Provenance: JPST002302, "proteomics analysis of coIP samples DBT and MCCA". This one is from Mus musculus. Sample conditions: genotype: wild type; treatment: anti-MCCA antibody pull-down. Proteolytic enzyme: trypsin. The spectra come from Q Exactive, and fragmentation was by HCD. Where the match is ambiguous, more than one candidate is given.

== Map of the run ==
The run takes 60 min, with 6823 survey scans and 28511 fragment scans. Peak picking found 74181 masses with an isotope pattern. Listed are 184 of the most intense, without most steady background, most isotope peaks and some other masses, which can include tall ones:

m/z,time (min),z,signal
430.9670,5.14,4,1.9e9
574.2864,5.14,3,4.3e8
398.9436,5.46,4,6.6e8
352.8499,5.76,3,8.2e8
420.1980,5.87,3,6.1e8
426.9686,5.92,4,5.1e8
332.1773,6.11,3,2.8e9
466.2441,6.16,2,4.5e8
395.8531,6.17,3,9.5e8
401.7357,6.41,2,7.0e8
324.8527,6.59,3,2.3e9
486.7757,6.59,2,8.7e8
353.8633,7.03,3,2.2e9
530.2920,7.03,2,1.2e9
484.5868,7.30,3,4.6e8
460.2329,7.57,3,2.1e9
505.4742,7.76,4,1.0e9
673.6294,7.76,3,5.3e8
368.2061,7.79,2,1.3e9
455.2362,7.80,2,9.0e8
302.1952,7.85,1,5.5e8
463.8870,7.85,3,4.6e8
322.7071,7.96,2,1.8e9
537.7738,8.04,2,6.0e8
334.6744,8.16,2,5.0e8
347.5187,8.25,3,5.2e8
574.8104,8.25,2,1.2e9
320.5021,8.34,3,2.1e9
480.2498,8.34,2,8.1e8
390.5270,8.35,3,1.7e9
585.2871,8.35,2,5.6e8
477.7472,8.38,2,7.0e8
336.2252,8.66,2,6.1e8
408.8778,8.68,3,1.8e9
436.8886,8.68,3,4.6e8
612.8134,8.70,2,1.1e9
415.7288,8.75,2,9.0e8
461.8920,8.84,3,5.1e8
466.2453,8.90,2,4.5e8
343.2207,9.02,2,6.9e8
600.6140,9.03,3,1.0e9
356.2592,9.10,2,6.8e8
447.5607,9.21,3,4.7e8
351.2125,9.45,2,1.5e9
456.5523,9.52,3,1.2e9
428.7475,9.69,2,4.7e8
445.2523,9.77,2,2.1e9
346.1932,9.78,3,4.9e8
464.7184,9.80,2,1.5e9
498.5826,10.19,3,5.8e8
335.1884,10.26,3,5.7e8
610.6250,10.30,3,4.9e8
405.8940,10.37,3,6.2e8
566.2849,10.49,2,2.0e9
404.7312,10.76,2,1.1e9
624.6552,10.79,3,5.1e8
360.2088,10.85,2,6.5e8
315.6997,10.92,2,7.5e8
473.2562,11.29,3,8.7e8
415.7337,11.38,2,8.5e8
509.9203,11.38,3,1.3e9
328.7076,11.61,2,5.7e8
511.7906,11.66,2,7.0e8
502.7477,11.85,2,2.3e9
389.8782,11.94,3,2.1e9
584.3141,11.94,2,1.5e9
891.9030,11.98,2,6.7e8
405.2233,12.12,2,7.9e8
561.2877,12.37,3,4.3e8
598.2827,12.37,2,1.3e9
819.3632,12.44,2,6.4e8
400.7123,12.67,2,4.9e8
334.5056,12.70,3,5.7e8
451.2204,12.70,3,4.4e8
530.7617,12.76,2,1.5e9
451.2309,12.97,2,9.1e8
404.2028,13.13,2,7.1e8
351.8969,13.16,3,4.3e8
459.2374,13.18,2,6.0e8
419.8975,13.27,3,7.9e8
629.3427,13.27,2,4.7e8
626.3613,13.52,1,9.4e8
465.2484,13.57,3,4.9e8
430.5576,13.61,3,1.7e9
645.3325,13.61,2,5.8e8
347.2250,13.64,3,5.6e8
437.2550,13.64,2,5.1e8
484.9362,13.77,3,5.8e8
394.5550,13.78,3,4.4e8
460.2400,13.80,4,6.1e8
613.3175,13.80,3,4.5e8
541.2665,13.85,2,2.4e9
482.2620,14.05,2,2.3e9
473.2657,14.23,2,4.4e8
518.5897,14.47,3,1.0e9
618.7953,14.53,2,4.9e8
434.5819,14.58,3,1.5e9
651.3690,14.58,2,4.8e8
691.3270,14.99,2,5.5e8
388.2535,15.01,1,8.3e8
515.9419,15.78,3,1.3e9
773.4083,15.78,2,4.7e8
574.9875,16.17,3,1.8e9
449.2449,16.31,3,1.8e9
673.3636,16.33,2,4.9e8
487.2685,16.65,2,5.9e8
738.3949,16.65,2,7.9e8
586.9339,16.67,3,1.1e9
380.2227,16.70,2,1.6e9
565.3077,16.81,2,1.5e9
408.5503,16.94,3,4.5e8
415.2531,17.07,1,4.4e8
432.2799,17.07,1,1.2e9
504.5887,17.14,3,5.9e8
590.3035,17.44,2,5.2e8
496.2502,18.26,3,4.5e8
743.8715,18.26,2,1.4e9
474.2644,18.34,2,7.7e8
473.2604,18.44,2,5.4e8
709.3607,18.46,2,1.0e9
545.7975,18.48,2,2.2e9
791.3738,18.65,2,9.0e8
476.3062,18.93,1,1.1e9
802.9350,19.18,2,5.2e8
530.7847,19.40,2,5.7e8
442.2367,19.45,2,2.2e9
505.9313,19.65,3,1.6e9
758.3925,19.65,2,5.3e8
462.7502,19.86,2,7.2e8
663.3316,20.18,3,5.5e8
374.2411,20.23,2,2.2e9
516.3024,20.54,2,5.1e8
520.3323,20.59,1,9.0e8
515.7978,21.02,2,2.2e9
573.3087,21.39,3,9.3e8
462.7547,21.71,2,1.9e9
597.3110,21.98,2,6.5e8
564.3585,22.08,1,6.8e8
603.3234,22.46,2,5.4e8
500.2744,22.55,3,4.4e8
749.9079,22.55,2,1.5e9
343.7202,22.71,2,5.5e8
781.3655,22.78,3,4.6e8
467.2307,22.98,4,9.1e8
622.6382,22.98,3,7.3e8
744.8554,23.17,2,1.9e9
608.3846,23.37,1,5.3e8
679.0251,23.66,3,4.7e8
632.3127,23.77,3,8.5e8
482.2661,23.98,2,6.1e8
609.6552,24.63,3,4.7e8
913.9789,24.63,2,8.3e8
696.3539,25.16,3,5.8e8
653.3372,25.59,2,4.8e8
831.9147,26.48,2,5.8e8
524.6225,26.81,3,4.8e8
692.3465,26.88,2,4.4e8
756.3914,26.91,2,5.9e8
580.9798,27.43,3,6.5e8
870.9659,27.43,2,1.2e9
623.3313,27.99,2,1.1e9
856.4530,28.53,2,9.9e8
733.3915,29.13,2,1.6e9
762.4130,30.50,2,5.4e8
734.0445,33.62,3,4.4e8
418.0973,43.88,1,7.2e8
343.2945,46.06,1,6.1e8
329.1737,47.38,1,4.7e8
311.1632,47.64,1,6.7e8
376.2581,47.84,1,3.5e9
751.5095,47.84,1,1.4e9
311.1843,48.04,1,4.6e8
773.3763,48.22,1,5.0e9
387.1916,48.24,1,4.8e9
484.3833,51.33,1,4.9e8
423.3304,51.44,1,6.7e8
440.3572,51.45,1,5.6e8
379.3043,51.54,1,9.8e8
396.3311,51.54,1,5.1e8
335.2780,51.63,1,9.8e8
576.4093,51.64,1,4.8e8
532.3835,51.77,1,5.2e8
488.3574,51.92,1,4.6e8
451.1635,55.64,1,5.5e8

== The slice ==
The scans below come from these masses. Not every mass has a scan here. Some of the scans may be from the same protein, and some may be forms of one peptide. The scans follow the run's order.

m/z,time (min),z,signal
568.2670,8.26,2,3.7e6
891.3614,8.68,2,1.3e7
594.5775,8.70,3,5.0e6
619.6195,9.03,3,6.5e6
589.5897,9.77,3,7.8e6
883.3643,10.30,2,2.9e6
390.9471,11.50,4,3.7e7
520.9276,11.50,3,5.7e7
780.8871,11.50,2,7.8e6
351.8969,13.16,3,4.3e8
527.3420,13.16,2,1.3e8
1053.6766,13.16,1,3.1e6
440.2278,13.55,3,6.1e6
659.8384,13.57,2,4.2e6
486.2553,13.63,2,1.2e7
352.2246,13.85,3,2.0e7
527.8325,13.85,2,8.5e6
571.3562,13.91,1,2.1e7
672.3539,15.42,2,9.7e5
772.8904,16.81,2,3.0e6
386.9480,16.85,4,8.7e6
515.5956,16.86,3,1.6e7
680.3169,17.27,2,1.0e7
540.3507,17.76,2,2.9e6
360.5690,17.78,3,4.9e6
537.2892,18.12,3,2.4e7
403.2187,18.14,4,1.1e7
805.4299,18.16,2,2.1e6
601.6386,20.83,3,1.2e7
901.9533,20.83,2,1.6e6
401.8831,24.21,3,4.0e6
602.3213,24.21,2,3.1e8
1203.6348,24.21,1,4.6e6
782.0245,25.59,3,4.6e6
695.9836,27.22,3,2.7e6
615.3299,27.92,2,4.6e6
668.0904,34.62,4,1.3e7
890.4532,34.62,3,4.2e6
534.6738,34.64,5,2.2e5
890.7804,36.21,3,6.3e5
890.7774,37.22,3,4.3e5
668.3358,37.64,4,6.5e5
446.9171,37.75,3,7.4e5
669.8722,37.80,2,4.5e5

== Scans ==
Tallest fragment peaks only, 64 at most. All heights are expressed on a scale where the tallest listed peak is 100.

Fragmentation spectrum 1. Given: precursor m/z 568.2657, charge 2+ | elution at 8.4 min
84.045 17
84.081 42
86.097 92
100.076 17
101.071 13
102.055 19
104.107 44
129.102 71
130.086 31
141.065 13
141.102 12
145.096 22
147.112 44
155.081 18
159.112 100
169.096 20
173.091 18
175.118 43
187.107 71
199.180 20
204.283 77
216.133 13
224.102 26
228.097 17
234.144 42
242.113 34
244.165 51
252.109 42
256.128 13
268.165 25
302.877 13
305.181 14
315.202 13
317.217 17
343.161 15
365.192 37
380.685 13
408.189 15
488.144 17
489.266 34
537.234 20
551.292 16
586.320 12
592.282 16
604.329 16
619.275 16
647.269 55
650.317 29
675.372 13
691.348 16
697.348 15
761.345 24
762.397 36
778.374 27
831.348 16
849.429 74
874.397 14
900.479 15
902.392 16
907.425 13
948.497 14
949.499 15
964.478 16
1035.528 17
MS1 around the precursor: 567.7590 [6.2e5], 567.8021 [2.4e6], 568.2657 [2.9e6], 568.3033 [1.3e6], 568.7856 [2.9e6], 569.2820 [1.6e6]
Peak labels: no ion series assigned
Candidates: unassigned

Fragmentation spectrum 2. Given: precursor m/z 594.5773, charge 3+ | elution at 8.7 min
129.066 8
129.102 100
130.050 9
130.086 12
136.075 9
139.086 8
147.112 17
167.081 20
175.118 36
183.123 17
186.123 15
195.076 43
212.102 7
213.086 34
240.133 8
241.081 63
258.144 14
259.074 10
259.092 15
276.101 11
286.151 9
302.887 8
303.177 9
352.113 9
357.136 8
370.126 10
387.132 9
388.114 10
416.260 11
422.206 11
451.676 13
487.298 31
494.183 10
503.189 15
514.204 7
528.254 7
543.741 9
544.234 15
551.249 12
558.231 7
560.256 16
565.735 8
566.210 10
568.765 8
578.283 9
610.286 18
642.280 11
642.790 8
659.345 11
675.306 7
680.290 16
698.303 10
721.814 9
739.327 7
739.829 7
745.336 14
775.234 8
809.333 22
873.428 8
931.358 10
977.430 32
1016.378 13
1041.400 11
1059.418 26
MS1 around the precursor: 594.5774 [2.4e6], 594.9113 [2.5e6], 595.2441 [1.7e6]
Peak labels:
- 147.112: y1
- 422.206: y3
- 551.249: y4
- 680.290: y5
- 809.333: y6
- 568.765: y9++
- 642.280: y10++
- 241.081: b2
- 370.126: b3
- 129.102: y1-H2O
- 130.086: y1-NH3
- 258.144: y2-NH3
- 745.336: y6-CH4SO
- 873.428: y7-CH4SO
- 560.256: y9-NH3++
- 610.286: y10-CH4SO++
- 352.113: b3-H2O
- 213.086: a2
Candidates:
1) [Gln->pyro-Glu]-QEEEM[Oxidation]QAKEEEM[Oxidation]QK (very high, 99%)
From: Myosin-11 (Myh11, O08638)

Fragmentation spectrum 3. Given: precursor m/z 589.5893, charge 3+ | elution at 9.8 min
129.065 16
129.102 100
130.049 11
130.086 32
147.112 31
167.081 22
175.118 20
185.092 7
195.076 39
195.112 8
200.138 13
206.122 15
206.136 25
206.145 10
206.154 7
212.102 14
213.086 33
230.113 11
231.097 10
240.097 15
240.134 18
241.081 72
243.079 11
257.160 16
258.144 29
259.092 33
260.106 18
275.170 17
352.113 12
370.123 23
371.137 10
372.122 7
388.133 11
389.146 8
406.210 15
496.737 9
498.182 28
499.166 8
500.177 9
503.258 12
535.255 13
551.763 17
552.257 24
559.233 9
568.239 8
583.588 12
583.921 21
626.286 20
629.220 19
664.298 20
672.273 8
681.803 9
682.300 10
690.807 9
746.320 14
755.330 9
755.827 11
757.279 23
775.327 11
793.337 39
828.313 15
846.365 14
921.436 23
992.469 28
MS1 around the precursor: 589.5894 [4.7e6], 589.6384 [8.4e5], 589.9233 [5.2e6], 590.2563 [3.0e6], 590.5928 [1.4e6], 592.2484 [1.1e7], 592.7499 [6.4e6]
Peak labels:
- 147.112: y1
- 275.170: y2
- 406.210: y3
- 535.255: y4
- 664.298: y5
- 793.337: y6
- 921.436: y7
- 992.469: y8
- 496.737: y8++
- 626.286: y10++
- 690.807: y11++
- 755.330: y12++
- 129.102: y1-H2O
- 130.086: y1-NH3
- 257.160: y2-H2O
- 258.144: y2-NH3
- 775.327: y6-H2O
- 551.763: y9-H2O++
- 552.257: y9-NH3++
- 681.803: y11-H2O++
- 682.300: y11-NH3++
- 746.320: y12-H2O++
- 240.097: b2-H2O
- 241.081: b2-NH3
- 370.123: b3-NH3
- 498.182: b4-H2O
- 499.166: b4-NH3
- 629.220: b5-H2O
- 757.279: b6-H2O
- 828.313: b7-H2O
- 672.273: b11-H2O++
- 230.113: a2
- 583.588: precursor-H2O+++
- 200.138: int AK
- 231.097: int EE-CO
- 259.092: int EE
- 260.106: int MQ
- 371.137: int EMQ-H2O
- 388.133: int EEE
- 389.146: int EMQ
- 583.921: precursor-H2O+++ 13C
- 755.827: y12++ 13C
Candidates:
1) QEEEMQAKEEEMQK (very high, 99%)
From: Myosin-11 (Myh11, O08638)

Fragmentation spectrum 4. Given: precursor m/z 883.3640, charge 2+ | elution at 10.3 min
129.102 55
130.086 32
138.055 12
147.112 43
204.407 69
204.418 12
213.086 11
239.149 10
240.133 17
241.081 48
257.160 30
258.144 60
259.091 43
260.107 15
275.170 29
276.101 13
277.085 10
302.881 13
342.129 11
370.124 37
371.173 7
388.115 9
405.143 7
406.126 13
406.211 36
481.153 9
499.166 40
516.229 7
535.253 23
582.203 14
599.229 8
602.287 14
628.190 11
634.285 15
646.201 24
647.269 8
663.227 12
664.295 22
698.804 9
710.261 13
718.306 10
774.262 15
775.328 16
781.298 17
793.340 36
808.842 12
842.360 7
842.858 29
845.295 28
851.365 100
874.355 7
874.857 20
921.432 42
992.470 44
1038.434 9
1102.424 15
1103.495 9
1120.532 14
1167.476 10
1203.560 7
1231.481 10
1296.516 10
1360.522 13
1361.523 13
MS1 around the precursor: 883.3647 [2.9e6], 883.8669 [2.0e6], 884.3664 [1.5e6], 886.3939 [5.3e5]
Compared with scan 2, this peptide measures about 16.00 Da lighter. Recurring here: scan 2's b2, b3 and y1. Moved by the same mass, divided by the ion's charge: scan 2's y3 to 406.211, y4 to 535.253, y5 to 664.295, y6 to 793.340, y10++ to 634.285.
Peak labels:
- 147.112: y1
- 275.170: y2
- 406.211: y3
- 535.253: y4
- 664.295: y5
- 793.340: y6
- 921.432: y7
- 992.470: y8
- 1120.532: y9
- 634.285: y10++
- 698.804: y11++
- 241.081: b2
- 370.124: b3
- 499.166: b4
- 646.201: b5
- 774.262: b6
- 845.295: b7
- 1102.424: b9
- 1231.481: b10
- 1360.522: b11
- 129.102: y1-H2O
- 130.086: y1-NH3
- 257.160: y2-H2O
- 258.144: y2-NH3
- 647.269: y5-NH3
- 775.328: y6-H2O
- 1103.495: y9-NH3
- 1203.560: y10-CH4SO
- 602.287: y10-CH4SO++
- 481.153: b4-H2O
- 582.203: b5-CH4SO
- 628.190: b5-H2O
- 710.261: b6-CH4SO
- 781.298: b7-CH4SO
- 1038.434: b9-CH4SO
- 1167.476: b10-CH4SO
- 1296.516: b11-CH4SO
- 213.086: a2
- 342.129: a3
- 851.365: precursor-CH4SO++
- 874.355: precursor-H2O++
- 874.857: precursor-NH3++
- 259.091: int EE
- 260.107: int MQ
- 276.101: int M[Oxidation]Q
- 277.085: int EM[Oxidation]
- 388.115: int EEM[Oxidation]-H2O
- 405.143: int EM[Oxidation]Q
- 406.126: int EEM[Oxidation]
- 516.229: int KEEE
- 1361.523: b11 13C
Candidates:
1) [Gln->pyro-Glu]-QEEEM[Oxidation]QAKEEEMQK (very high, 99%)
From: Myosin-11 (Myh11, O08638)

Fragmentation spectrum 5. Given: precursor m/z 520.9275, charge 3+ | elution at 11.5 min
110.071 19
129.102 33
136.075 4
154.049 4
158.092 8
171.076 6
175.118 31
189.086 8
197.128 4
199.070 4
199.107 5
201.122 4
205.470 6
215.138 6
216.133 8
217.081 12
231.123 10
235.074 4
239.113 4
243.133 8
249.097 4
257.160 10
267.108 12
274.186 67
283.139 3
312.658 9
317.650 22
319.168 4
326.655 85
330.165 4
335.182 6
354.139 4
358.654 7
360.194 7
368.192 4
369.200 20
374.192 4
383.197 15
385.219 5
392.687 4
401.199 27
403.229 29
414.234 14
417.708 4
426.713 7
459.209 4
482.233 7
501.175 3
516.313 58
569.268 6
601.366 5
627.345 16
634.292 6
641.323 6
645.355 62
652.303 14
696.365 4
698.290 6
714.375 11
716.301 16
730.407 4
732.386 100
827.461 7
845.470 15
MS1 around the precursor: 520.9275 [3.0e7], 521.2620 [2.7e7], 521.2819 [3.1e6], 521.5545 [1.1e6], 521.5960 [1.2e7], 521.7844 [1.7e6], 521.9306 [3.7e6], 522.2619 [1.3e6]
Peak labels:
- 175.118: y1
- 274.186: y2
- 403.229: y3
- 516.313: y4
- 645.355: y5
- 732.386: y6
- 845.470: y7
- 216.133: b2
- 482.233: b4
- 569.268: b5
- 716.301: b6
- 358.654: b6++
- 158.092: y1-NH3
- 257.160: y2-NH3
- 385.219: y3-H2O
- 627.345: y5-H2O
- 714.375: y6-H2O
- 827.461: y7-H2O
- 414.234: y7-H2O++
- 199.107: b2-NH3
- 335.182: b3-H2O
- 652.303: b6-CH4SO
- 698.290: b6-H2O
- 189.086: int ES-CO
- 199.070: int ES-H2O
- 201.122: int IS
- 215.138: int EL-CO
- 217.081: int ES
- 235.074: int SM[Oxidation]
- 239.113: int HE-CO
- 243.133: int EL
- 249.097: int HE-H2O
- 267.108: int HE
- 330.165: int ISE
- 354.139: int HES
- 459.209: int SELE
- 501.175: int HESM[Oxidation]
- 110.071: H immonium
Candidates:
1) SKHESM[Oxidation]ISELEVR (very high, 98%)
From: Myosin-11 (Myh11, O08638)

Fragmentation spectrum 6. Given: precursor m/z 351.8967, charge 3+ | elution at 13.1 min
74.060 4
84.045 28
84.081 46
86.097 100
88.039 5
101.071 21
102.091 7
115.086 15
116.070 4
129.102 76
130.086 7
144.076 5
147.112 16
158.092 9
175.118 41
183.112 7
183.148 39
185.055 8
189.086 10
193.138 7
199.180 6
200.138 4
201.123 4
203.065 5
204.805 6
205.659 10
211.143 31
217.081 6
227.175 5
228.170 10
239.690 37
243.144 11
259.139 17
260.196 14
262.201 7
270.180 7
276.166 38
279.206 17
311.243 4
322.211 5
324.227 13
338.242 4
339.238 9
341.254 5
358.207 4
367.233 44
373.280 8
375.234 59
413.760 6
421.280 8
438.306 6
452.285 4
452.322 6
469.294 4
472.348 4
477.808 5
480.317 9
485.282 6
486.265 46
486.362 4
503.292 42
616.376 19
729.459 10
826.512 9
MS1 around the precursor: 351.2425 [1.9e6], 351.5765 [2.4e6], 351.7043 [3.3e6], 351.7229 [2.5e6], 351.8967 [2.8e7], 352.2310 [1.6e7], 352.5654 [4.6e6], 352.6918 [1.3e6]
Peak labels:
- 175.118: y1
- 276.166: y2
- 375.234: y3
- 503.292: y4
- 616.376: y5
- 729.459: y6
- 826.512: y7
- 413.760: y7++
- 477.808: y8++
- 228.170: b2
- 438.306: b4
- 158.092: y1-NH3
- 259.139: y2-NH3
- 358.207: y3-NH3
- 485.282: y4-H2O
- 486.265: y4-NH3
- 243.144: y4-H2O++
- 469.294: y8-NH3++
- 211.143: b2-NH3
- 421.280: b4-NH3
- 183.112: int VT-H2O
- 199.180: int LL-CO
- 201.123: int VT
- 227.175: int LL
- 324.227: int PLL
- 339.238: int KPL
- 452.285: int PLLQ
- 452.322: int KPLL
- 74.060: T immonium
- 84.045: Q-NH3 immonium
- 84.081: K-NH3 immonium
- 86.097: L/I immonium
- 101.071: Q immonium
Candidates:
1) VKPLLQVTR (very high, 99%)
From: Myosin-11 (Myh11, O08638) (or a close relative)

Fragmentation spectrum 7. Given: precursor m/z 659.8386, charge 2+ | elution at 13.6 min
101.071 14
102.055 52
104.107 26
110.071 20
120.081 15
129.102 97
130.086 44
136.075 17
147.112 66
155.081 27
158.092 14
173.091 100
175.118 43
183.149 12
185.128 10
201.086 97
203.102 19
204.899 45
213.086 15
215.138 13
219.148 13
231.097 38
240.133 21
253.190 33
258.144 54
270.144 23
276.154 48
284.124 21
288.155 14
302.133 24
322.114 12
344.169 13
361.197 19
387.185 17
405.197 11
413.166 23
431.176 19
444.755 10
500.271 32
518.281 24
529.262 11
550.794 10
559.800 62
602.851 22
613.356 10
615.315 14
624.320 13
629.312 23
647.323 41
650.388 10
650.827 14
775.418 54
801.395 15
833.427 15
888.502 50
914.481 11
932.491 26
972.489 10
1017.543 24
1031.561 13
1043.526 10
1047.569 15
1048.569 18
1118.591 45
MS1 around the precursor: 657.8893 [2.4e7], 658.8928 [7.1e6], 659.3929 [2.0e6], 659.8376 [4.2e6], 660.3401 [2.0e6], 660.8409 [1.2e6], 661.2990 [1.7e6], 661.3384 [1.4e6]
Peak labels:
- 147.112: y1
- 276.154: y2
- 405.197: y3
- 518.281: y4
- 647.323: y5
- 775.418: y6
- 888.502: y7
- 444.755: y7++
- 1017.543: y8
- 1118.591: y9
- 559.800: y9++
- 624.320: y10++
- 201.086: b2
- 302.133: b3
- 431.176: b4
- 801.395: b7
- 914.481: b8
- 1043.526: b9
- 129.102: y1-H2O
- 130.086: y1-NH3
- 258.144: y2-H2O
- 387.185: y3-H2O
- 500.271: y4-H2O
- 629.312: y5-H2O
- 550.794: y9-H2O++
- 615.315: y10-H2O++
- 284.124: b3-H2O
- 413.166: b4-H2O
- 173.091: a2
- 650.827: precursor-H2O++
- 203.102: int ET-CO
- 213.086: int ET-H2O
- 231.097: int ET
- 102.055: E immonium
Candidates:
1) AETELKELEQ[Deamidated]K (very high, 99%)
From: Myosin-11 (Myh11, O08638)

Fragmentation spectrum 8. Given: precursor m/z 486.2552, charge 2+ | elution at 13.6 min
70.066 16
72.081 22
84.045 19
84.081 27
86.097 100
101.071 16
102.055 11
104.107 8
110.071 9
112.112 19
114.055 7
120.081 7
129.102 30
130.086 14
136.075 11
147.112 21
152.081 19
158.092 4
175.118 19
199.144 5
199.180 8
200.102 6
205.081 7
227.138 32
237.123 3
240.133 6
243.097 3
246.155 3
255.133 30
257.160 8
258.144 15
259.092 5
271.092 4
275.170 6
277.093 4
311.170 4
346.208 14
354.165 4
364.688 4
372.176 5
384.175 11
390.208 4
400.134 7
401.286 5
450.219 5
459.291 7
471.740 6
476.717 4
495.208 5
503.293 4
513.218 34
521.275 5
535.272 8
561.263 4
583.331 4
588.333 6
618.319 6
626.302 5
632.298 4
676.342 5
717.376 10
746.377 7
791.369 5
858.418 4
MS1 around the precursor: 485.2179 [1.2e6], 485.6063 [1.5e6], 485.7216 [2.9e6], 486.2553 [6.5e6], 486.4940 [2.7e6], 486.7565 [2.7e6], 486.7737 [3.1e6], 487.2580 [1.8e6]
Peak labels:
- 147.112: y1
- 275.170: y2
- 346.208: y3
- 459.291: y4
- 588.333: y5
- 717.376: y6
- 255.133: b2
- 384.175: b3
- 513.218: b4
- 626.302: b5
- 129.102: y1-H2O
- 130.086: y1-NH3
- 257.160: y2-H2O
- 258.144: y2-NH3
- 237.123: b2-H2O
- 495.208: b4-H2O
- 112.112: a1
- 227.138: a2
- 200.102: int AQ
- 259.092: int EE
- 354.165: int EEI-H2O
- 372.176: int EEI
- 84.045: E-H2O immonium
- 84.081: K-NH3 immonium
- 86.097: L/I immonium
- 101.071: Q immonium
- 102.055: E immonium
Candidates:
1) [Delta:H(2)C(2)]-LDEEIAQK (moderate, 80%)
2) other (very low, 20%)
From: Myosin-11 (Myh11, O08638), if the peptide is right

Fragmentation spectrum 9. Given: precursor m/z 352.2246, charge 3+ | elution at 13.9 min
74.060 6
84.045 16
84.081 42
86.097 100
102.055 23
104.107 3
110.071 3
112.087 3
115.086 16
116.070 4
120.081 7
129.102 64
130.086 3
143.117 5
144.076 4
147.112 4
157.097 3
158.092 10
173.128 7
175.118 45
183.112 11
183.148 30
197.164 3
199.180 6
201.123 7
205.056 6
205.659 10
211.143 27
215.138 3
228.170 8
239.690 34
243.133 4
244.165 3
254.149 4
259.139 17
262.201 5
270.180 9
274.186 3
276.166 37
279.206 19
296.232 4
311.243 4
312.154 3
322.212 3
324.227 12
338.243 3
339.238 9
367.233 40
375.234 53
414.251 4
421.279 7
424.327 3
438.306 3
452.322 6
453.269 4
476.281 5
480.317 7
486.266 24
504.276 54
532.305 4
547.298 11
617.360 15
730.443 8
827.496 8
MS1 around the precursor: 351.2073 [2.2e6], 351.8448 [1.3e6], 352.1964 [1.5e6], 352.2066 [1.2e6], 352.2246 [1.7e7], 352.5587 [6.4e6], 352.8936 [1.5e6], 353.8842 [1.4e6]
Relative to scan 6, the neutral mass is about 0.98 Da heavier. Recurring here: scan 6's b2, b4, y1, y2 and y3. Moved by the same mass, divided by the ion's charge: scan 6's y4 to 504.276, y5 to 617.360, y6 to 730.443, y7 to 827.496, y7++ to 414.251.
Peak labels:
- 175.118: y1
- 276.166: y2
- 375.234: y3
- 504.276: y4
- 617.360: y5
- 730.443: y6
- 827.496: y7
- 414.251: y7++
- 228.170: b2
- 438.306: b4
- 158.092: y1-NH3
- 259.139: y2-NH3
- 486.266: y4-H2O
- 211.143: b2-NH3
- 421.279: b4-NH3
- 173.128: int VT-CO
- 183.112: int VT-H2O
- 201.123: int VT
- 215.138: int LQ[Deamidated]-CO
- 243.133: int LQ[Deamidated]
- 324.227: int PLL
- 339.238: int KPL
- 452.322: int KPLL
- 453.269: int PLLQ[Deamidated]
- 74.060: T immonium
- 84.081: K-NH3 immonium
- 86.097: L/I immonium
- 112.087: R-NH3 immonium
Candidates:
1) VKPLLQ[Deamidated]VTR (very high, 98%)
From: Myosin-11 (Myh11, O08638) (or a close relative)

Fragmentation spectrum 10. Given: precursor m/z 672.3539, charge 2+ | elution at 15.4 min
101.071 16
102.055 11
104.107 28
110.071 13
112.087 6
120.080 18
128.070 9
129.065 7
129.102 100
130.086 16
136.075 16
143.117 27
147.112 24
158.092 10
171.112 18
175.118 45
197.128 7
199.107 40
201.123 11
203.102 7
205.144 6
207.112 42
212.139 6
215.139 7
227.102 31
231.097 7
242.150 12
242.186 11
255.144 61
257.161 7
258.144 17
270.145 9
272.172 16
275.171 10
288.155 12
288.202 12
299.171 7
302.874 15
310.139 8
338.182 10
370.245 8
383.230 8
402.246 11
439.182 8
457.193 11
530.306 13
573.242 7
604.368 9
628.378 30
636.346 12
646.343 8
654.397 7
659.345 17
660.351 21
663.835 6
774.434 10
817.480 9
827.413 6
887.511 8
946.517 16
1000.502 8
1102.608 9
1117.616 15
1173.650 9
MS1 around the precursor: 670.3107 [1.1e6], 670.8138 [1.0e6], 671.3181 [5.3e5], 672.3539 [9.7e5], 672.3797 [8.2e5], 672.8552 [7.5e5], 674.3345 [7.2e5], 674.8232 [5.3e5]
Peak labels:
- 147.112: y1
- 275.171: y2
- 646.343: y5
- 774.434: y6
- 887.511: y7
- 1117.616: y9
- 227.102: b2
- 457.193: b4
- 827.413: b7
- 129.102: y1-H2O
- 130.086: y1-NH3
- 257.161: y2-H2O
- 258.144: y2-NH3
- 310.139: b3-H2O
- 439.182: b4-H2O
- 199.107: a2
- 663.835: precursor-NH3++
- 101.071: Q immonium
- 102.055: E immonium
Candidates:
1) [Delta:H(2)C(2)]-AETELKELEQK (moderate, 80%)
2) other (very low, 20%)
From: Myosin-11 (Myh11, O08638), if the peptide is right

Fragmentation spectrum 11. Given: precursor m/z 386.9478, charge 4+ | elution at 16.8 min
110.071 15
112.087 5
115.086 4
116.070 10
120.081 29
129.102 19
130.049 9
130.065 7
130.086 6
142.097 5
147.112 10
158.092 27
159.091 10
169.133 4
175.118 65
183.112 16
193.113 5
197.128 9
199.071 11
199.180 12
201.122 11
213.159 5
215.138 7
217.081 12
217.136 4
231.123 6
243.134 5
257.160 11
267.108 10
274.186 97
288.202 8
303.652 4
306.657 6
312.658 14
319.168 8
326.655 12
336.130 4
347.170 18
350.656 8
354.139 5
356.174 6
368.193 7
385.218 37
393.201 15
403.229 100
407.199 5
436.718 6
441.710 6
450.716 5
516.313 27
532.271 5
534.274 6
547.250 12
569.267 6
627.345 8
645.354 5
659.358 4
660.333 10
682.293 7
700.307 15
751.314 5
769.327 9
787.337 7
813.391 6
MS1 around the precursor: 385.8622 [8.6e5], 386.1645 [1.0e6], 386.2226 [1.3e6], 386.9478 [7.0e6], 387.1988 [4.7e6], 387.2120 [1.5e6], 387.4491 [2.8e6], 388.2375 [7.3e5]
Against scan 5, the neutral mass is about 16.00 Da lighter. Recurring here: scan 5's b5, y1, y2, y3, y4 and y5. Shifted by that mass, divided by the ion's charge: scan 5's b6 to 700.307, b6++ to 350.656.
Peak labels:
- 175.118: y1
- 274.186: y2
- 403.229: y3
- 516.313: y4
- 645.354: y5
- 532.271: y9++
- 569.267: b5
- 700.307: b6
- 350.656: b6++
- 813.391: b7
- 407.199: b7++
- 450.716: b8++
- 158.092: y1-NH3
- 257.160: y2-NH3
- 385.218: y3-H2O
- 193.113: y3-H2O++
- 627.345: y5-H2O
- 682.293: b6-H2O
- 441.710: b8-H2O++
- 183.112: int IS-H2O
- 199.071: int ES-H2O
- 201.122: int IS
- 215.138: int EL-CO
- 217.081: int ES
- 243.134: int EL
- 267.108: int HE
- 336.130: int HES-H2O
- 354.139: int HES
- 110.071: H immonium
- 112.087: R-NH3 immonium
Candidates:
1) SKHESMISELEVR (very high, 99%)
From: Myosin-11 (Myh11, O08638)

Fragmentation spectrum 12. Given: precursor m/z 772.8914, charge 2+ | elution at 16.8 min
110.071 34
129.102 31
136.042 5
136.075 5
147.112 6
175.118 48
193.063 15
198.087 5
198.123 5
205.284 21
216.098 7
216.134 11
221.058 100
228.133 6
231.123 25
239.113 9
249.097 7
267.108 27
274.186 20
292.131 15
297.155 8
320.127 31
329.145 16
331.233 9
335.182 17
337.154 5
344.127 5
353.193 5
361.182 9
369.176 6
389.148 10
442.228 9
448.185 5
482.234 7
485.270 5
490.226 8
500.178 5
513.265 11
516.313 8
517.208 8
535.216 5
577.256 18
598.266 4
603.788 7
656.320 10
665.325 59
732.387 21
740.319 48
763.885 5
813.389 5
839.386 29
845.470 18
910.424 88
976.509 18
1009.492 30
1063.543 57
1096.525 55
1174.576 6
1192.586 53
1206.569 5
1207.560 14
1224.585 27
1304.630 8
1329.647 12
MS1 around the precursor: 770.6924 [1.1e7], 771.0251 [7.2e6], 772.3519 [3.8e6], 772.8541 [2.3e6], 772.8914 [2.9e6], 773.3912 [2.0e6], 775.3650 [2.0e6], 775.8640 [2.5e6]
The same neutral mass as scan 11, at another charge and at about the same time. Shared peaks include scan 11's b7, y1, y2 and y4.
Peak labels:
- 175.118: y1
- 274.186: y2
- 516.313: y4
- 732.387: y6
- 845.470: y7
- 976.509: y8
- 1063.543: y9
- 1192.586: y10
- 1329.647: y11
- 665.325: y11++
- 216.134: b2
- 353.193: b3
- 482.234: b4
- 813.389: b7
- 1174.576: y10-H2O
- 656.320: y11-H2O++
- 198.123: b2-H2O
- 335.182: b3-H2O
- 763.885: precursor-H2O++
- 110.071: H immonium
Candidates:
1) SKHESMISELEVR (very high, 99%)
From: Myosin-11 (Myh11, O08638)

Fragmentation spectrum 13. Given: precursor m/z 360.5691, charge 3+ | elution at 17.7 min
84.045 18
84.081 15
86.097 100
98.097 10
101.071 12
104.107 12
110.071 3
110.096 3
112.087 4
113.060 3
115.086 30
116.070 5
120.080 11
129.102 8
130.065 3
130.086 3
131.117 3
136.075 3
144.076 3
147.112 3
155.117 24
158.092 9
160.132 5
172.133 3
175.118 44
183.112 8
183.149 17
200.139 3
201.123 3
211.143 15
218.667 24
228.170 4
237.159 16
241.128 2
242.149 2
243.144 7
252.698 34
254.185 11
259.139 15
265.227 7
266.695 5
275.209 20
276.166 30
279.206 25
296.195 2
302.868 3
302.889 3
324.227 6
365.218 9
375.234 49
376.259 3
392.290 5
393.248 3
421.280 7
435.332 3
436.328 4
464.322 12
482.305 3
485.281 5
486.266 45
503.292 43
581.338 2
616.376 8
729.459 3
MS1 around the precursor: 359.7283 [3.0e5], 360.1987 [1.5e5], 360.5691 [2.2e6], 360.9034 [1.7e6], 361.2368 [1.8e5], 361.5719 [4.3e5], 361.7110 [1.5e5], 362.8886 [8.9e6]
Compared with scan 6, this peptide measures about 26.02 Da heavier. Recurring here: scan 6's y1, y2, y3, y4, y5 and y6. Shifted by that mass: scan 6's b2 to 254.185, b4 to 464.322.
Peak labels:
- 175.118: y1
- 276.166: y2
- 375.234: y3
- 503.292: y4
- 616.376: y5
- 729.459: y6
- 254.185: b2
- 464.322: b4
- 158.092: y1-NH3
- 259.139: y2-NH3
- 485.281: y4-H2O
- 486.266: y4-NH3
- 243.144: y4-H2O++
- 237.159: b2-NH3
- 98.097: a1
- 436.328: a4
- 183.112: int VT-H2O
- 183.149: int PL-CO
- 201.123: int VT
- 211.143: int PL
- 242.149: int LQ
- 324.227: int PLL
- 84.045: Q-NH3 immonium
- 84.081: K-NH3 immonium
- 86.097: L/I immonium
- 101.071: Q immonium
- 112.087: R-NH3 immonium
Candidates:
1) [Delta:H(2)C(2)]-VKPLLQVTR (high, 85%)
2) other (very low, 15%)
From: Myosin-11 (Myh11, O08638) (or a close relative)

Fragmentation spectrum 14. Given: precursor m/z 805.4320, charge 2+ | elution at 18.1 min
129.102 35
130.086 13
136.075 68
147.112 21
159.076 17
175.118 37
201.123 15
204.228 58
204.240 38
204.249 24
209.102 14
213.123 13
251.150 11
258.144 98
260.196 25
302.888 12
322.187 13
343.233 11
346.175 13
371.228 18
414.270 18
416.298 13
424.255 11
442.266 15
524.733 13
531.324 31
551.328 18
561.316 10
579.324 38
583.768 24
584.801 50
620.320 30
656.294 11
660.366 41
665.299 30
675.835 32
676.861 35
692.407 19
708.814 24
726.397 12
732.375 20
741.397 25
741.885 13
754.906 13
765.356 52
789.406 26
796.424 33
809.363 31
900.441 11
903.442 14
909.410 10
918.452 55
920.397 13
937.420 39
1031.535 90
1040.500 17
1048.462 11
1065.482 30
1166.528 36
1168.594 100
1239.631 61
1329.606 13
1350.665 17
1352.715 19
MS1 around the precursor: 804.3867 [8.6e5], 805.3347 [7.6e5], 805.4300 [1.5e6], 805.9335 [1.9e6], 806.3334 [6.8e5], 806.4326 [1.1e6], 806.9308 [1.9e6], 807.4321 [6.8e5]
Peak labels:
- 147.112: y1
- 260.196: y2
- 531.324: y4
- 660.366: y5
- 789.406: y6
- 918.452: y7
- 1031.535: y8
- 1168.594: y9
- 584.801: y9++
- 1239.631: y10
- 620.320: y10++
- 1352.715: y11
- 676.861: y11++
- 726.397: y12++
- 754.906: y13++
- 159.076: b2
- 258.144: b3
- 371.228: b4
- 442.266: b5
- 579.324: b6
- 692.407: b7
- 1350.665: b12
- 675.835: b12++
- 732.375: b13++
- 129.102: y1-H2O
- 130.086: y1-NH3
- 900.441: y7-H2O
- 424.255: b5-H2O
- 561.316: b6-H2O
- 343.233: a4
- 414.270: a5
- 551.328: a6
- 796.424: precursor-H2O++
- 209.102: int AH
- 251.150: int HL
- 322.187: int LAH
Candidates:
1) TGVLAHLEEERDLK (very high, 99%)
From: Myosin-11 (Myh11, O08638)

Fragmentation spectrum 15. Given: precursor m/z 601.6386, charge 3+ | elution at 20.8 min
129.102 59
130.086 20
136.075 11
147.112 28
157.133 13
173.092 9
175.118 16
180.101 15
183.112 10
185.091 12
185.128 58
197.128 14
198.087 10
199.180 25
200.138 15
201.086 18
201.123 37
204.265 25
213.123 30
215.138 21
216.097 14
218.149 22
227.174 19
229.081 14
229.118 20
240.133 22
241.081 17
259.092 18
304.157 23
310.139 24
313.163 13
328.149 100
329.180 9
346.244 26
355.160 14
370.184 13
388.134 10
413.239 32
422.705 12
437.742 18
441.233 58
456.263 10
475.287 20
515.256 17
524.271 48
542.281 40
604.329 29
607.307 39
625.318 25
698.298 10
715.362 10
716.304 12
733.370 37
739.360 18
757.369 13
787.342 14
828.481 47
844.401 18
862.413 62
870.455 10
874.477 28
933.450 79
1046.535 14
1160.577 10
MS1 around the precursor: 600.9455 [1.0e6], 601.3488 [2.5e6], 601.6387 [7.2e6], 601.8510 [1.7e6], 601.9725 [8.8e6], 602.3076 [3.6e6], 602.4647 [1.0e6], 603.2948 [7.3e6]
Peak labels:
- 147.112: y1
- 218.149: y2
- 346.244: y3
- 475.287: y4
- 604.329: y5
- 733.370: y6
- 862.413: y7
- 933.450: y8
- 1046.535: y9
- 1160.577: y10
- 213.123: b2
- 328.149: b3
- 441.233: b4
- 542.281: b5
- 757.369: b7
- 870.455: b8
- 129.102: y1-H2O
- 130.086: y1-NH3
- 200.138: y2-H2O
- 201.123: y2-NH3
- 715.362: y6-H2O
- 844.401: y7-H2O
- 422.705: y7-H2O++
- 515.256: y9-NH3++
- 310.139: b3-H2O
- 524.271: b5-H2O
- 625.318: b6-H2O
- 739.360: b7-H2O
- 185.128: a2
- 413.239: a4
- 173.092: int AE-CO
- 197.128: int LT-H2O
- 198.087: int TN-H2O
- 201.086: int AE
- 215.138: int LT
- 216.097: int TN
- 229.118: int DL
- 241.081: int EE-H2O
- 259.092: int EE
- 329.180: int TNL
- 388.134: int EEE
Candidates:
1) [Delta:H(2)C(2)]-VSDLTTNLAEEEEKAK (high, 90%)
From: Myosin-11 (Myh11, O08638)

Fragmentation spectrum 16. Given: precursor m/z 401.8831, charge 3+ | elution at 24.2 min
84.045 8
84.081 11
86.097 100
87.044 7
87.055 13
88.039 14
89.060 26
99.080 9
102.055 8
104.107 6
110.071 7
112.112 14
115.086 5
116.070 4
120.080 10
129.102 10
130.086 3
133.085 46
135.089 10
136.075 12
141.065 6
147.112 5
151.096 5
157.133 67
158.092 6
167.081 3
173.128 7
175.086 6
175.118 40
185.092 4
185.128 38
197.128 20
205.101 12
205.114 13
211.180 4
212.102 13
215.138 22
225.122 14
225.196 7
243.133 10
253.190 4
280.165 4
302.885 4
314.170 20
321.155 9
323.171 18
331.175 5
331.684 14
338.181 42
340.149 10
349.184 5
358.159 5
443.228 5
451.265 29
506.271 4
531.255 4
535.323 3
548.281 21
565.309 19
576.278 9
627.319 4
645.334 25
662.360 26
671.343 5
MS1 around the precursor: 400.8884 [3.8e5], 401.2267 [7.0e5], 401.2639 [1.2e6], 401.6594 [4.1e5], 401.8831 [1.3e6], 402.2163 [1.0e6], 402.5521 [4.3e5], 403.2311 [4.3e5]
Peak labels:
- 175.118: y1
- 338.181: y2
- 451.265: y3
- 565.309: y4
- 662.360: y5
- 331.684: y5++
- 185.128: b2
- 314.170: b3
- 158.092: y1-NH3
- 321.155: y2-NH3
- 548.281: y4-NH3
- 645.334: y5-NH3
- 323.171: y5-NH3++
- 157.133: a2
- 212.102: int PN
- 215.138: int LE-CO
- 225.122: int LE-H2O
- 243.133: int LE
- 340.149: int ELD-H2O
- 358.159: int ELD
- 84.045: E-H2O immonium
- 86.097: L/I immonium
- 87.055: N immonium
- 88.039: D immonium
- 102.055: E immonium
- 136.075: Y immonium
Candidates:
1) ALELDPNLYR (very high, 99%)
From: Myosin-11 (Myh11, O08638) (or a close relative)

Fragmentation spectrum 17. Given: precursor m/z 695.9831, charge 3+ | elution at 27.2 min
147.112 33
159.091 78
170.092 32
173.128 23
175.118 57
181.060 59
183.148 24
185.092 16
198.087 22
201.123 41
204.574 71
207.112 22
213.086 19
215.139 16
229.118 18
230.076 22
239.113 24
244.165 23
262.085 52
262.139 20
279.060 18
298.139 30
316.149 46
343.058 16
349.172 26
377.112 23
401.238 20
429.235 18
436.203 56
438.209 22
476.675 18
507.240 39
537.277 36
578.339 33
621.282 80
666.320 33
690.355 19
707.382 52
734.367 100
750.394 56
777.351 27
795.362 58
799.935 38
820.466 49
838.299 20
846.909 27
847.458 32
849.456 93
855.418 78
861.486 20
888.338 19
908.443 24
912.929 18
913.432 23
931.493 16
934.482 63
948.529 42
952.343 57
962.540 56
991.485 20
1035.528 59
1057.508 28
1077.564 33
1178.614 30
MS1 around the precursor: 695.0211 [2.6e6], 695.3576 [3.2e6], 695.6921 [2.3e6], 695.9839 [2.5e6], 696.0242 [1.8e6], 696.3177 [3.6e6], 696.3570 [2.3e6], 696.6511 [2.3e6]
Peak labels:
- 147.112: y1
- 262.139: y2
- 349.172: y3
- 436.203: y4
- 507.240: y5
- 621.282: y6
- 734.367: y7
- 847.458: y8
- 934.482: y9
- 1035.528: y10
- 855.418: y16++
- 912.929: y17++
- 262.085: b2
- 377.112: b3
- 838.299: b7
- 952.343: b8
- 846.909: y16-NH3++
- 198.087: b2-CH4SO
- 888.338: b8-CH4SO
- 401.238: int VTSL
- 913.432: y17++ 13C
Candidates:
1) NM[Oxidation]DPLNDNVTSLLNASSDK and a sodium ion in place of a proton (+21.982 Da), position not fixed by the fragments (high, 90%)
From: Myosin-11 (Myh11, O08638)

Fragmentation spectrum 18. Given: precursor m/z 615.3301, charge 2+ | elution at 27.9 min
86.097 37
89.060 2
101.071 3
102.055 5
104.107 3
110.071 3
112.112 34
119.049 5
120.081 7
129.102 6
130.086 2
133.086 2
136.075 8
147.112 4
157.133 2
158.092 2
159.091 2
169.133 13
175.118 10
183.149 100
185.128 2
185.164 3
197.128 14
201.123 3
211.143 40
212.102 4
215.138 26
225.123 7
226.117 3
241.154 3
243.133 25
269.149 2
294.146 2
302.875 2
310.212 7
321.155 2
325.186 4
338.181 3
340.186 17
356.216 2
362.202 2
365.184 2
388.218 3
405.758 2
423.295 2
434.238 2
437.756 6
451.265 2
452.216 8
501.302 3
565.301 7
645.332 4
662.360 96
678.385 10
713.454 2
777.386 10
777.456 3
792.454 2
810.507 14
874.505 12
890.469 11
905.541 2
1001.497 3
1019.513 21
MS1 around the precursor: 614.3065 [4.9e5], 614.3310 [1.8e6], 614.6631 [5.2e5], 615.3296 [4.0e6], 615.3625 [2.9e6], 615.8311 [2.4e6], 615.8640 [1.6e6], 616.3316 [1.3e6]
Relative to scan 16, this peptide measures about 26.02 Da heavier. The peaks in common include that scan's y1, y2, y3 and y5. Moved by the same mass: scan 16's b2 to 211.143, b3 to 340.186.
Peak labels:
- 175.118: y1
- 338.181: y2
- 451.265: y3
- 662.360: y5
- 777.386: y6
- 890.469: y7
- 1019.513: y8
- 211.143: b2
- 340.186: b3
- 158.092: y1-NH3
- 321.155: y2-NH3
- 434.238: y3-NH3
- 645.332: y5-NH3
- 1001.497: y8-H2O
- 183.149: a2
- 212.102: int PN
- 215.138: int LE-CO
- 225.123: int LE-H2O
- 243.133: int LE
- 325.186: int PNL
- 356.216: int LEL
- 86.097: L/I immonium
- 102.055: E immonium
- 136.075: Y immonium
Candidates:
1) [Delta:H(2)C(2)]-ALELDPNLYR (high, 85%)
2) other (very low, 15%)
From: Myosin-11 (Myh11, O08638) (or a close relative)

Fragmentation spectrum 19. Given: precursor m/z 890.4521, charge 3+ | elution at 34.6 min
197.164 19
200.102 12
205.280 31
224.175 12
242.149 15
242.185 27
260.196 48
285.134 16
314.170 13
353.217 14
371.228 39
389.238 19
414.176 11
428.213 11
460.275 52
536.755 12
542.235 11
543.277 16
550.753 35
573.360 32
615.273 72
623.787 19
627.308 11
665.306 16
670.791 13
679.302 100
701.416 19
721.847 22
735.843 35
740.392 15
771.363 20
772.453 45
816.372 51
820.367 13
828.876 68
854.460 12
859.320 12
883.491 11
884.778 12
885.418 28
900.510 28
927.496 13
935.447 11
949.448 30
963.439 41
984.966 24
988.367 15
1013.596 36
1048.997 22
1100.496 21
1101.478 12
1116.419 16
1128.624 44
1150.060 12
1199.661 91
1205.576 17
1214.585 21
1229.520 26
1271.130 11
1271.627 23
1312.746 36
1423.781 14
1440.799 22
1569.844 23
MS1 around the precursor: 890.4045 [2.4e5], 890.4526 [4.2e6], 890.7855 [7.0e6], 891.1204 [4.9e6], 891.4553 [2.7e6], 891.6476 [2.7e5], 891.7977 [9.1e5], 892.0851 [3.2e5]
Peak labels:
- 260.196: y2
- 389.238: y3
- 460.275: y4
- 573.360: y5
- 701.416: y6
- 772.453: y7
- 900.510: y8
- 1013.596: y9
- 1128.624: y10
- 1199.661: y11
- 1312.746: y12
- 1440.799: y13
- 1569.844: y14
- 927.496: y16++
- 1150.060: y21++
- 1214.585: y22++
- 1271.130: y23++
- 242.185: b2
- 371.228: b3
- 543.277: b5
- 816.372: b8
- 963.439: b9
- 1100.496: b10
- 550.753: b10++
- 615.273: b11++
- 679.302: b12++
- 735.843: b13++
- 771.363: b14++
- 828.876: b15++
- 885.418: b16++
- 949.448: b17++
- 984.966: b18++
- 1048.997: b19++
- 1205.576: b22++
- 883.491: y8-NH3
- 1423.781: y13-NH3
- 224.175: b2-H2O
- 353.217: b3-H2O
- 542.235: b10-NH3++
- 670.791: b12-NH3++
- 820.367: b15-NH3++
- 935.447: a9
- 884.778: precursor-NH3+++
- 200.102: int QA
- 242.149: int QI
- 285.134: int FH
- 314.170: int IAE
- 414.176: int FHE
- 428.213: int QIAD
- 1271.627: y23++ 13C
Candidates:
1) KLEGDASDFHEQIADLQAQIAELK (very high, 99%)
From: Myosin-11 (Myh11, O08638)

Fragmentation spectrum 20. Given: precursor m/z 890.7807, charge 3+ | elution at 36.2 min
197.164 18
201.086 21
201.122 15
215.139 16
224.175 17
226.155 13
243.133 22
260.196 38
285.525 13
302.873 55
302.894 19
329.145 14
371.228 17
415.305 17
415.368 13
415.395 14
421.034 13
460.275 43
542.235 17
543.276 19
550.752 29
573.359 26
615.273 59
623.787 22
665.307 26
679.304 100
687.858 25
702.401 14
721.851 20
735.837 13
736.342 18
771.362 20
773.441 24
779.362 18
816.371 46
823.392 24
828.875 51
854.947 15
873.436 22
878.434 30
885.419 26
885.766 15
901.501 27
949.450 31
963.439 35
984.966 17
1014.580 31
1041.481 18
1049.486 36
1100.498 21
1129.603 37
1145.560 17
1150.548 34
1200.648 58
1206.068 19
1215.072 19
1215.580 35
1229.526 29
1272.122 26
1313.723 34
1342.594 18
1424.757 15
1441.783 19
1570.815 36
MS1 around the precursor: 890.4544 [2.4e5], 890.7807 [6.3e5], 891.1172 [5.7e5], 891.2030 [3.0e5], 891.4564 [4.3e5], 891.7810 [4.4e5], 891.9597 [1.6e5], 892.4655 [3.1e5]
Against scan 19, this peptide measures about 0.99 Da heavier. The peaks in common include that scan's b14++, b15++, b16++, b17++, b18++, y2, y4 and y5. Shifted by that mass, divided by the ion's charge: scan 19's b19++ to 1049.486, b22++ to 1206.068, y6 to 702.401, y7 to 773.441, y8 to 901.501.
Peak labels:
- 260.196: y2
- 460.275: y4
- 573.359: y5
- 702.401: y6
- 773.441: y7
- 901.501: y8
- 1014.580: y9
- 1129.603: y10
- 1200.648: y11
- 1313.723: y12
- 1441.783: y13
- 1570.815: y14
- 1150.548: y21++
- 1215.072: y22++
- 371.228: b3
- 543.276: b5
- 816.371: b8
- 963.439: b9
- 1100.498: b10
- 550.752: b10++
- 615.273: b11++
- 679.304: b12++
- 735.837: b13++
- 771.362: b14++
- 828.875: b15++
- 885.419: b16++
- 949.450: b17++
- 984.966: b18++
- 1049.486: b19++
- 1206.068: b22++
- 1424.757: y13-NH3
- 224.175: b2-H2O
- 542.235: b10-NH3++
- 201.086: int AQ[Deamidated]
- 215.139: int LE-CO
- 243.133: int LE
- 329.145: int QAQ[Deamidated]
- 736.342: b13++ 13C
- 1215.580: y22++ 13C
Candidates:
1) KLEGDASDFHEQIADLQAQ[Deamidated]IAELK (very high, 99%)
From: Myosin-11 (Myh11, O08638)

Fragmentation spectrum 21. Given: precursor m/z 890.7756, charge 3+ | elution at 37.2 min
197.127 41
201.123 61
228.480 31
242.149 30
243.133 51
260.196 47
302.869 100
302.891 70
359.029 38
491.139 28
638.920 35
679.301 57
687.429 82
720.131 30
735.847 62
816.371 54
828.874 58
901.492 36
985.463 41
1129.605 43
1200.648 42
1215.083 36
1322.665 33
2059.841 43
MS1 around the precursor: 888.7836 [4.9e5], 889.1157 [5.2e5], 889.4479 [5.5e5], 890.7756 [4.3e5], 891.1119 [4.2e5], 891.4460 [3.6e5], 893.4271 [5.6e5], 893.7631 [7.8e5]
The same precursor as scan 20. A modification may sit on another residue here, which would move the fragments between the two sites. The peaks in common include that scan's b12++, b13++, b15++, y2, y8, y10, y11 and y22++.
Peak labels:
- 260.196: y2
- 901.492: y8
- 1129.605: y10
- 1200.648: y11
- 1215.083: y22++
- 816.371: b8
- 679.301: b12++
- 735.847: b13++
- 828.874: b15++
- 985.463: b18++
- 242.149: int QI
- 243.133: int LE
Candidates:
1) KLEGDASDFHEQIADLQ[Deamidated]AQIAELK (moderate, 70%)
2) KLEGDASDFHEQIADLQAQ[Deamidated]IAELK (very low, 15%)
3) other (very low, 15%)
From: Myosin-11 (Myh11, O08638)

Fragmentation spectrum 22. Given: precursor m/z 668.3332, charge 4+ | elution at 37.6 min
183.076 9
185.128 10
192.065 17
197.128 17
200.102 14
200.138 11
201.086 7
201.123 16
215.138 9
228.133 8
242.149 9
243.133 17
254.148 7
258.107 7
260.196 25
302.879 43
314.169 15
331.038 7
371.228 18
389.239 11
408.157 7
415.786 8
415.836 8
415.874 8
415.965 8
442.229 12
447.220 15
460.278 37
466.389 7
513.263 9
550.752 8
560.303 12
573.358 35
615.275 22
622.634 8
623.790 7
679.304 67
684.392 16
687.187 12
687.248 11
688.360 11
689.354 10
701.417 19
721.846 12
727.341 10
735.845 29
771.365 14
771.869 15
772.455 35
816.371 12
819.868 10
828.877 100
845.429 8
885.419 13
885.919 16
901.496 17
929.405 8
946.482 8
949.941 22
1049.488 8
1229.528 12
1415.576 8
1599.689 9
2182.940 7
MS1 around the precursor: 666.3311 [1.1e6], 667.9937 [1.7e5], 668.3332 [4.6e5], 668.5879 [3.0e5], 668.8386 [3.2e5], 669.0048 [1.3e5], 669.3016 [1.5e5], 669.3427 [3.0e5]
The same neutral mass as scan 20, at another charge. A modification may sit on another residue here, which would move the fragments between the two sites. Shared peaks include that scan's b14++, b15++, b16++, b19++, y2, y4, y5 and y8.
Peak labels:
- 260.196: y2
- 389.239: y3
- 460.278: y4
- 573.358: y5
- 701.417: y6
- 772.455: y7
- 901.496: y8
- 371.228: b3
- 816.371: b8
- 550.752: b10++
- 615.275: b11++
- 679.304: b12++
- 735.845: b13++
- 771.365: b14++
- 828.877: b15++
- 885.419: b16++
- 949.941: b17++
- 1049.488: b19++
- 684.392: y6-NH3
- 819.868: b15-H2O++
- 185.128: int IA
- 200.102: int AQ
- 201.086: int Q[Deamidated]A
- 215.138: int LE-CO
- 242.149: int QI
- 243.133: int LE
- 258.107: int EQ
- 314.169: int LQ[Deamidated]A
- 442.229: int EQIA
- 771.869: b14++ 13C
- 885.919: b16++ 13C
Candidates:
1) KLEGDASDFHEQIADLQ[Deamidated]AQIAELK (very high, 99%)
From: Myosin-11 (Myh11, O08638)

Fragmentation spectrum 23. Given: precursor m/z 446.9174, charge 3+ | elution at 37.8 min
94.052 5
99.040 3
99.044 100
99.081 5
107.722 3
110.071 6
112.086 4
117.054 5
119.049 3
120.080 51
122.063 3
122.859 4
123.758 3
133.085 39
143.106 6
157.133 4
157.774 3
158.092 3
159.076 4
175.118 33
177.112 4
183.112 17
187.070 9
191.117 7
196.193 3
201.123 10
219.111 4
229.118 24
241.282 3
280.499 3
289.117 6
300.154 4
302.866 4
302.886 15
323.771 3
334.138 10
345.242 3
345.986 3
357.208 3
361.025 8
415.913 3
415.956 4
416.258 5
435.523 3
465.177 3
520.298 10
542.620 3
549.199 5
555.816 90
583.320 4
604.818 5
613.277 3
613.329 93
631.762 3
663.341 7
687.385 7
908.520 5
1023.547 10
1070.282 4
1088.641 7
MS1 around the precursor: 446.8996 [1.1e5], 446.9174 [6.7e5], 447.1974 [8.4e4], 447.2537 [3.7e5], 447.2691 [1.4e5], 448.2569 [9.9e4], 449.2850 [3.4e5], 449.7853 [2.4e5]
Peak labels:
- 175.118: y1
- 416.258: y3
- 520.298: y8++
- 555.816: y9++
- 613.329: y10++
- 229.118: b2
- 300.154: b3
- 158.092: y1-NH3
- 663.341: y5-NH3
- 604.818: y10-NH3++
- 201.123: a2
- 159.076: int DA-CO
- 187.070: int DA
- 191.117: int AF-CO
- 219.111: int AF
- 334.138: int DAF
- 112.086: R-NH3 immonium
- 120.080: F immonium
Candidates:
1) LDAFLVLEQLR + a sodium ion in place of a proton (+21.982 Da) (site open) (high, 90%)
From: Myosin-11 (Myh11, O08638)

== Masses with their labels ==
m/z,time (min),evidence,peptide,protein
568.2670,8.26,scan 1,not assigned,-
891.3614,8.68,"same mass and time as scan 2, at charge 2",[Gln->pyro-Glu]-QEEEM[Oxidation]QAKEEEM[Oxidation]QK,Myh11
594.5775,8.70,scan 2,[Gln->pyro-Glu]-QEEEM[Oxidation]QAKEEEM[Oxidation]QK,Myh11
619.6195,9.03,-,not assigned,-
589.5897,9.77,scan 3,QEEEMQAKEEEMQK,Myh11
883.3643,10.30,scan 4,[Gln->pyro-Glu]-QEEEM[Oxidation]QAKEEEMQK,Myh11
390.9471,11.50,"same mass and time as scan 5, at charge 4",SKHESM[Oxidation]ISELEVR,Myh11
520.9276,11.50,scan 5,SKHESM[Oxidation]ISELEVR,Myh11
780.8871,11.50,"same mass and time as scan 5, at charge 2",SKHESM[Oxidation]ISELEVR,Myh11
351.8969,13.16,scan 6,VKPLLQVTR,Myh11 (or a close relative)
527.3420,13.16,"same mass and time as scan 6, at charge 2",VKPLLQVTR,Myh11 (or a close relative)
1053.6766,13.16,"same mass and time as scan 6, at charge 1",VKPLLQVTR,Myh11 (or a close relative)
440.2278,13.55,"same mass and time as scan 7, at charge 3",AETELKELEQ[Deamidated]K,Myh11
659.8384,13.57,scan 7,AETELKELEQ[Deamidated]K,Myh11
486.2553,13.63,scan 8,[Delta:H(2)C(2)]-LDEEIAQK (uncertain),"Myh11, if the peptide is right"
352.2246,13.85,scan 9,VKPLLQ[Deamidated]VTR,Myh11 (or a close relative)
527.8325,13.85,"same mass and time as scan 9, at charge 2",VKPLLQ[Deamidated]VTR,Myh11 (or a close relative)
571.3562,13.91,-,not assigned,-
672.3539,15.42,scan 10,[Delta:H(2)C(2)]-AETELKELEQK (uncertain),"Myh11, if the peptide is right"
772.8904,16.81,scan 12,SKHESMISELEVR,Myh11
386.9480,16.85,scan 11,SKHESMISELEVR,Myh11
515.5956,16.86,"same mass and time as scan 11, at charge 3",SKHESMISELEVR,Myh11
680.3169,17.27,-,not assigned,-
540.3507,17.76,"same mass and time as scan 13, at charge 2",[Delta:H(2)C(2)]-VKPLLQVTR,Myh11 (or a close relative)
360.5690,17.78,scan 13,[Delta:H(2)C(2)]-VKPLLQVTR,Myh11 (or a close relative)
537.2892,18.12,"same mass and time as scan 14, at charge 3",TGVLAHLEEERDLK,Myh11
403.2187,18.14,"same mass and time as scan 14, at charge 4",TGVLAHLEEERDLK,Myh11
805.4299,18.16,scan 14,TGVLAHLEEERDLK,Myh11
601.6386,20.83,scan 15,[Delta:H(2)C(2)]-VSDLTTNLAEEEEKAK,Myh11
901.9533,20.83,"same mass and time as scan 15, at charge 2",[Delta:H(2)C(2)]-VSDLTTNLAEEEEKAK,Myh11
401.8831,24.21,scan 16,ALELDPNLYR,Myh11 (or a close relative)
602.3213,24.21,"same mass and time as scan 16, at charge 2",ALELDPNLYR,Myh11 (or a close relative)
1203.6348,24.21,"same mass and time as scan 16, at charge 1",ALELDPNLYR,Myh11 (or a close relative)
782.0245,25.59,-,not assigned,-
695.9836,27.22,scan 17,"NM[Oxidation]DPLNDNVTSLLNASSDK plus a sodium ion in place of a proton (+21.982 Da), site not determined",Myh11
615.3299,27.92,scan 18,[Delta:H(2)C(2)]-ALELDPNLYR,Myh11 (or a close relative)
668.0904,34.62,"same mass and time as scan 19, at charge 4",KLEGDASDFHEQIADLQAQIAELK,Myh11
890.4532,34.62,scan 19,KLEGDASDFHEQIADLQAQIAELK,Myh11
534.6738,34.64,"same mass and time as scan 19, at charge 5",KLEGDASDFHEQIADLQAQIAELK,Myh11
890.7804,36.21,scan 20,KLEGDASDFHEQIADLQAQ[Deamidated]IAELK,Myh11
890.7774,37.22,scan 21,KLEGDASDFHEQIADLQ[Deamidated]AQIAELK (site uncertain),Myh11
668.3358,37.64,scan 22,KLEGDASDFHEQIADLQ[Deamidated]AQIAELK,Myh11
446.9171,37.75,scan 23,LDAFLVLEQLR with a sodium ion in place of a proton (+21.982 Da); the site is not settled,Myh11
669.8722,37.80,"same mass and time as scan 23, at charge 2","LDAFLVLEQLR plus a sodium ion in place of a proton (+21.982 Da), site not determined",Myh11

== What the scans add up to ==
- Scans 2, 3, 4, 5, 6, 7, 9, 11, 12, 13, 14, 15, 16, 17, 18, 19, 20, 21, 22 and 23: 10 peptides of Myosin-11 (Myh11, O08638). These scans cover residues 595-613, 690-700, 753-762, 772-785, 841-863, 871-881, 1008-1023, 1030-1042 and 1059-1082 of its 1972 residues. 2 of the peptides could also come from a close relative. Scans 8 and 10 may belong here too.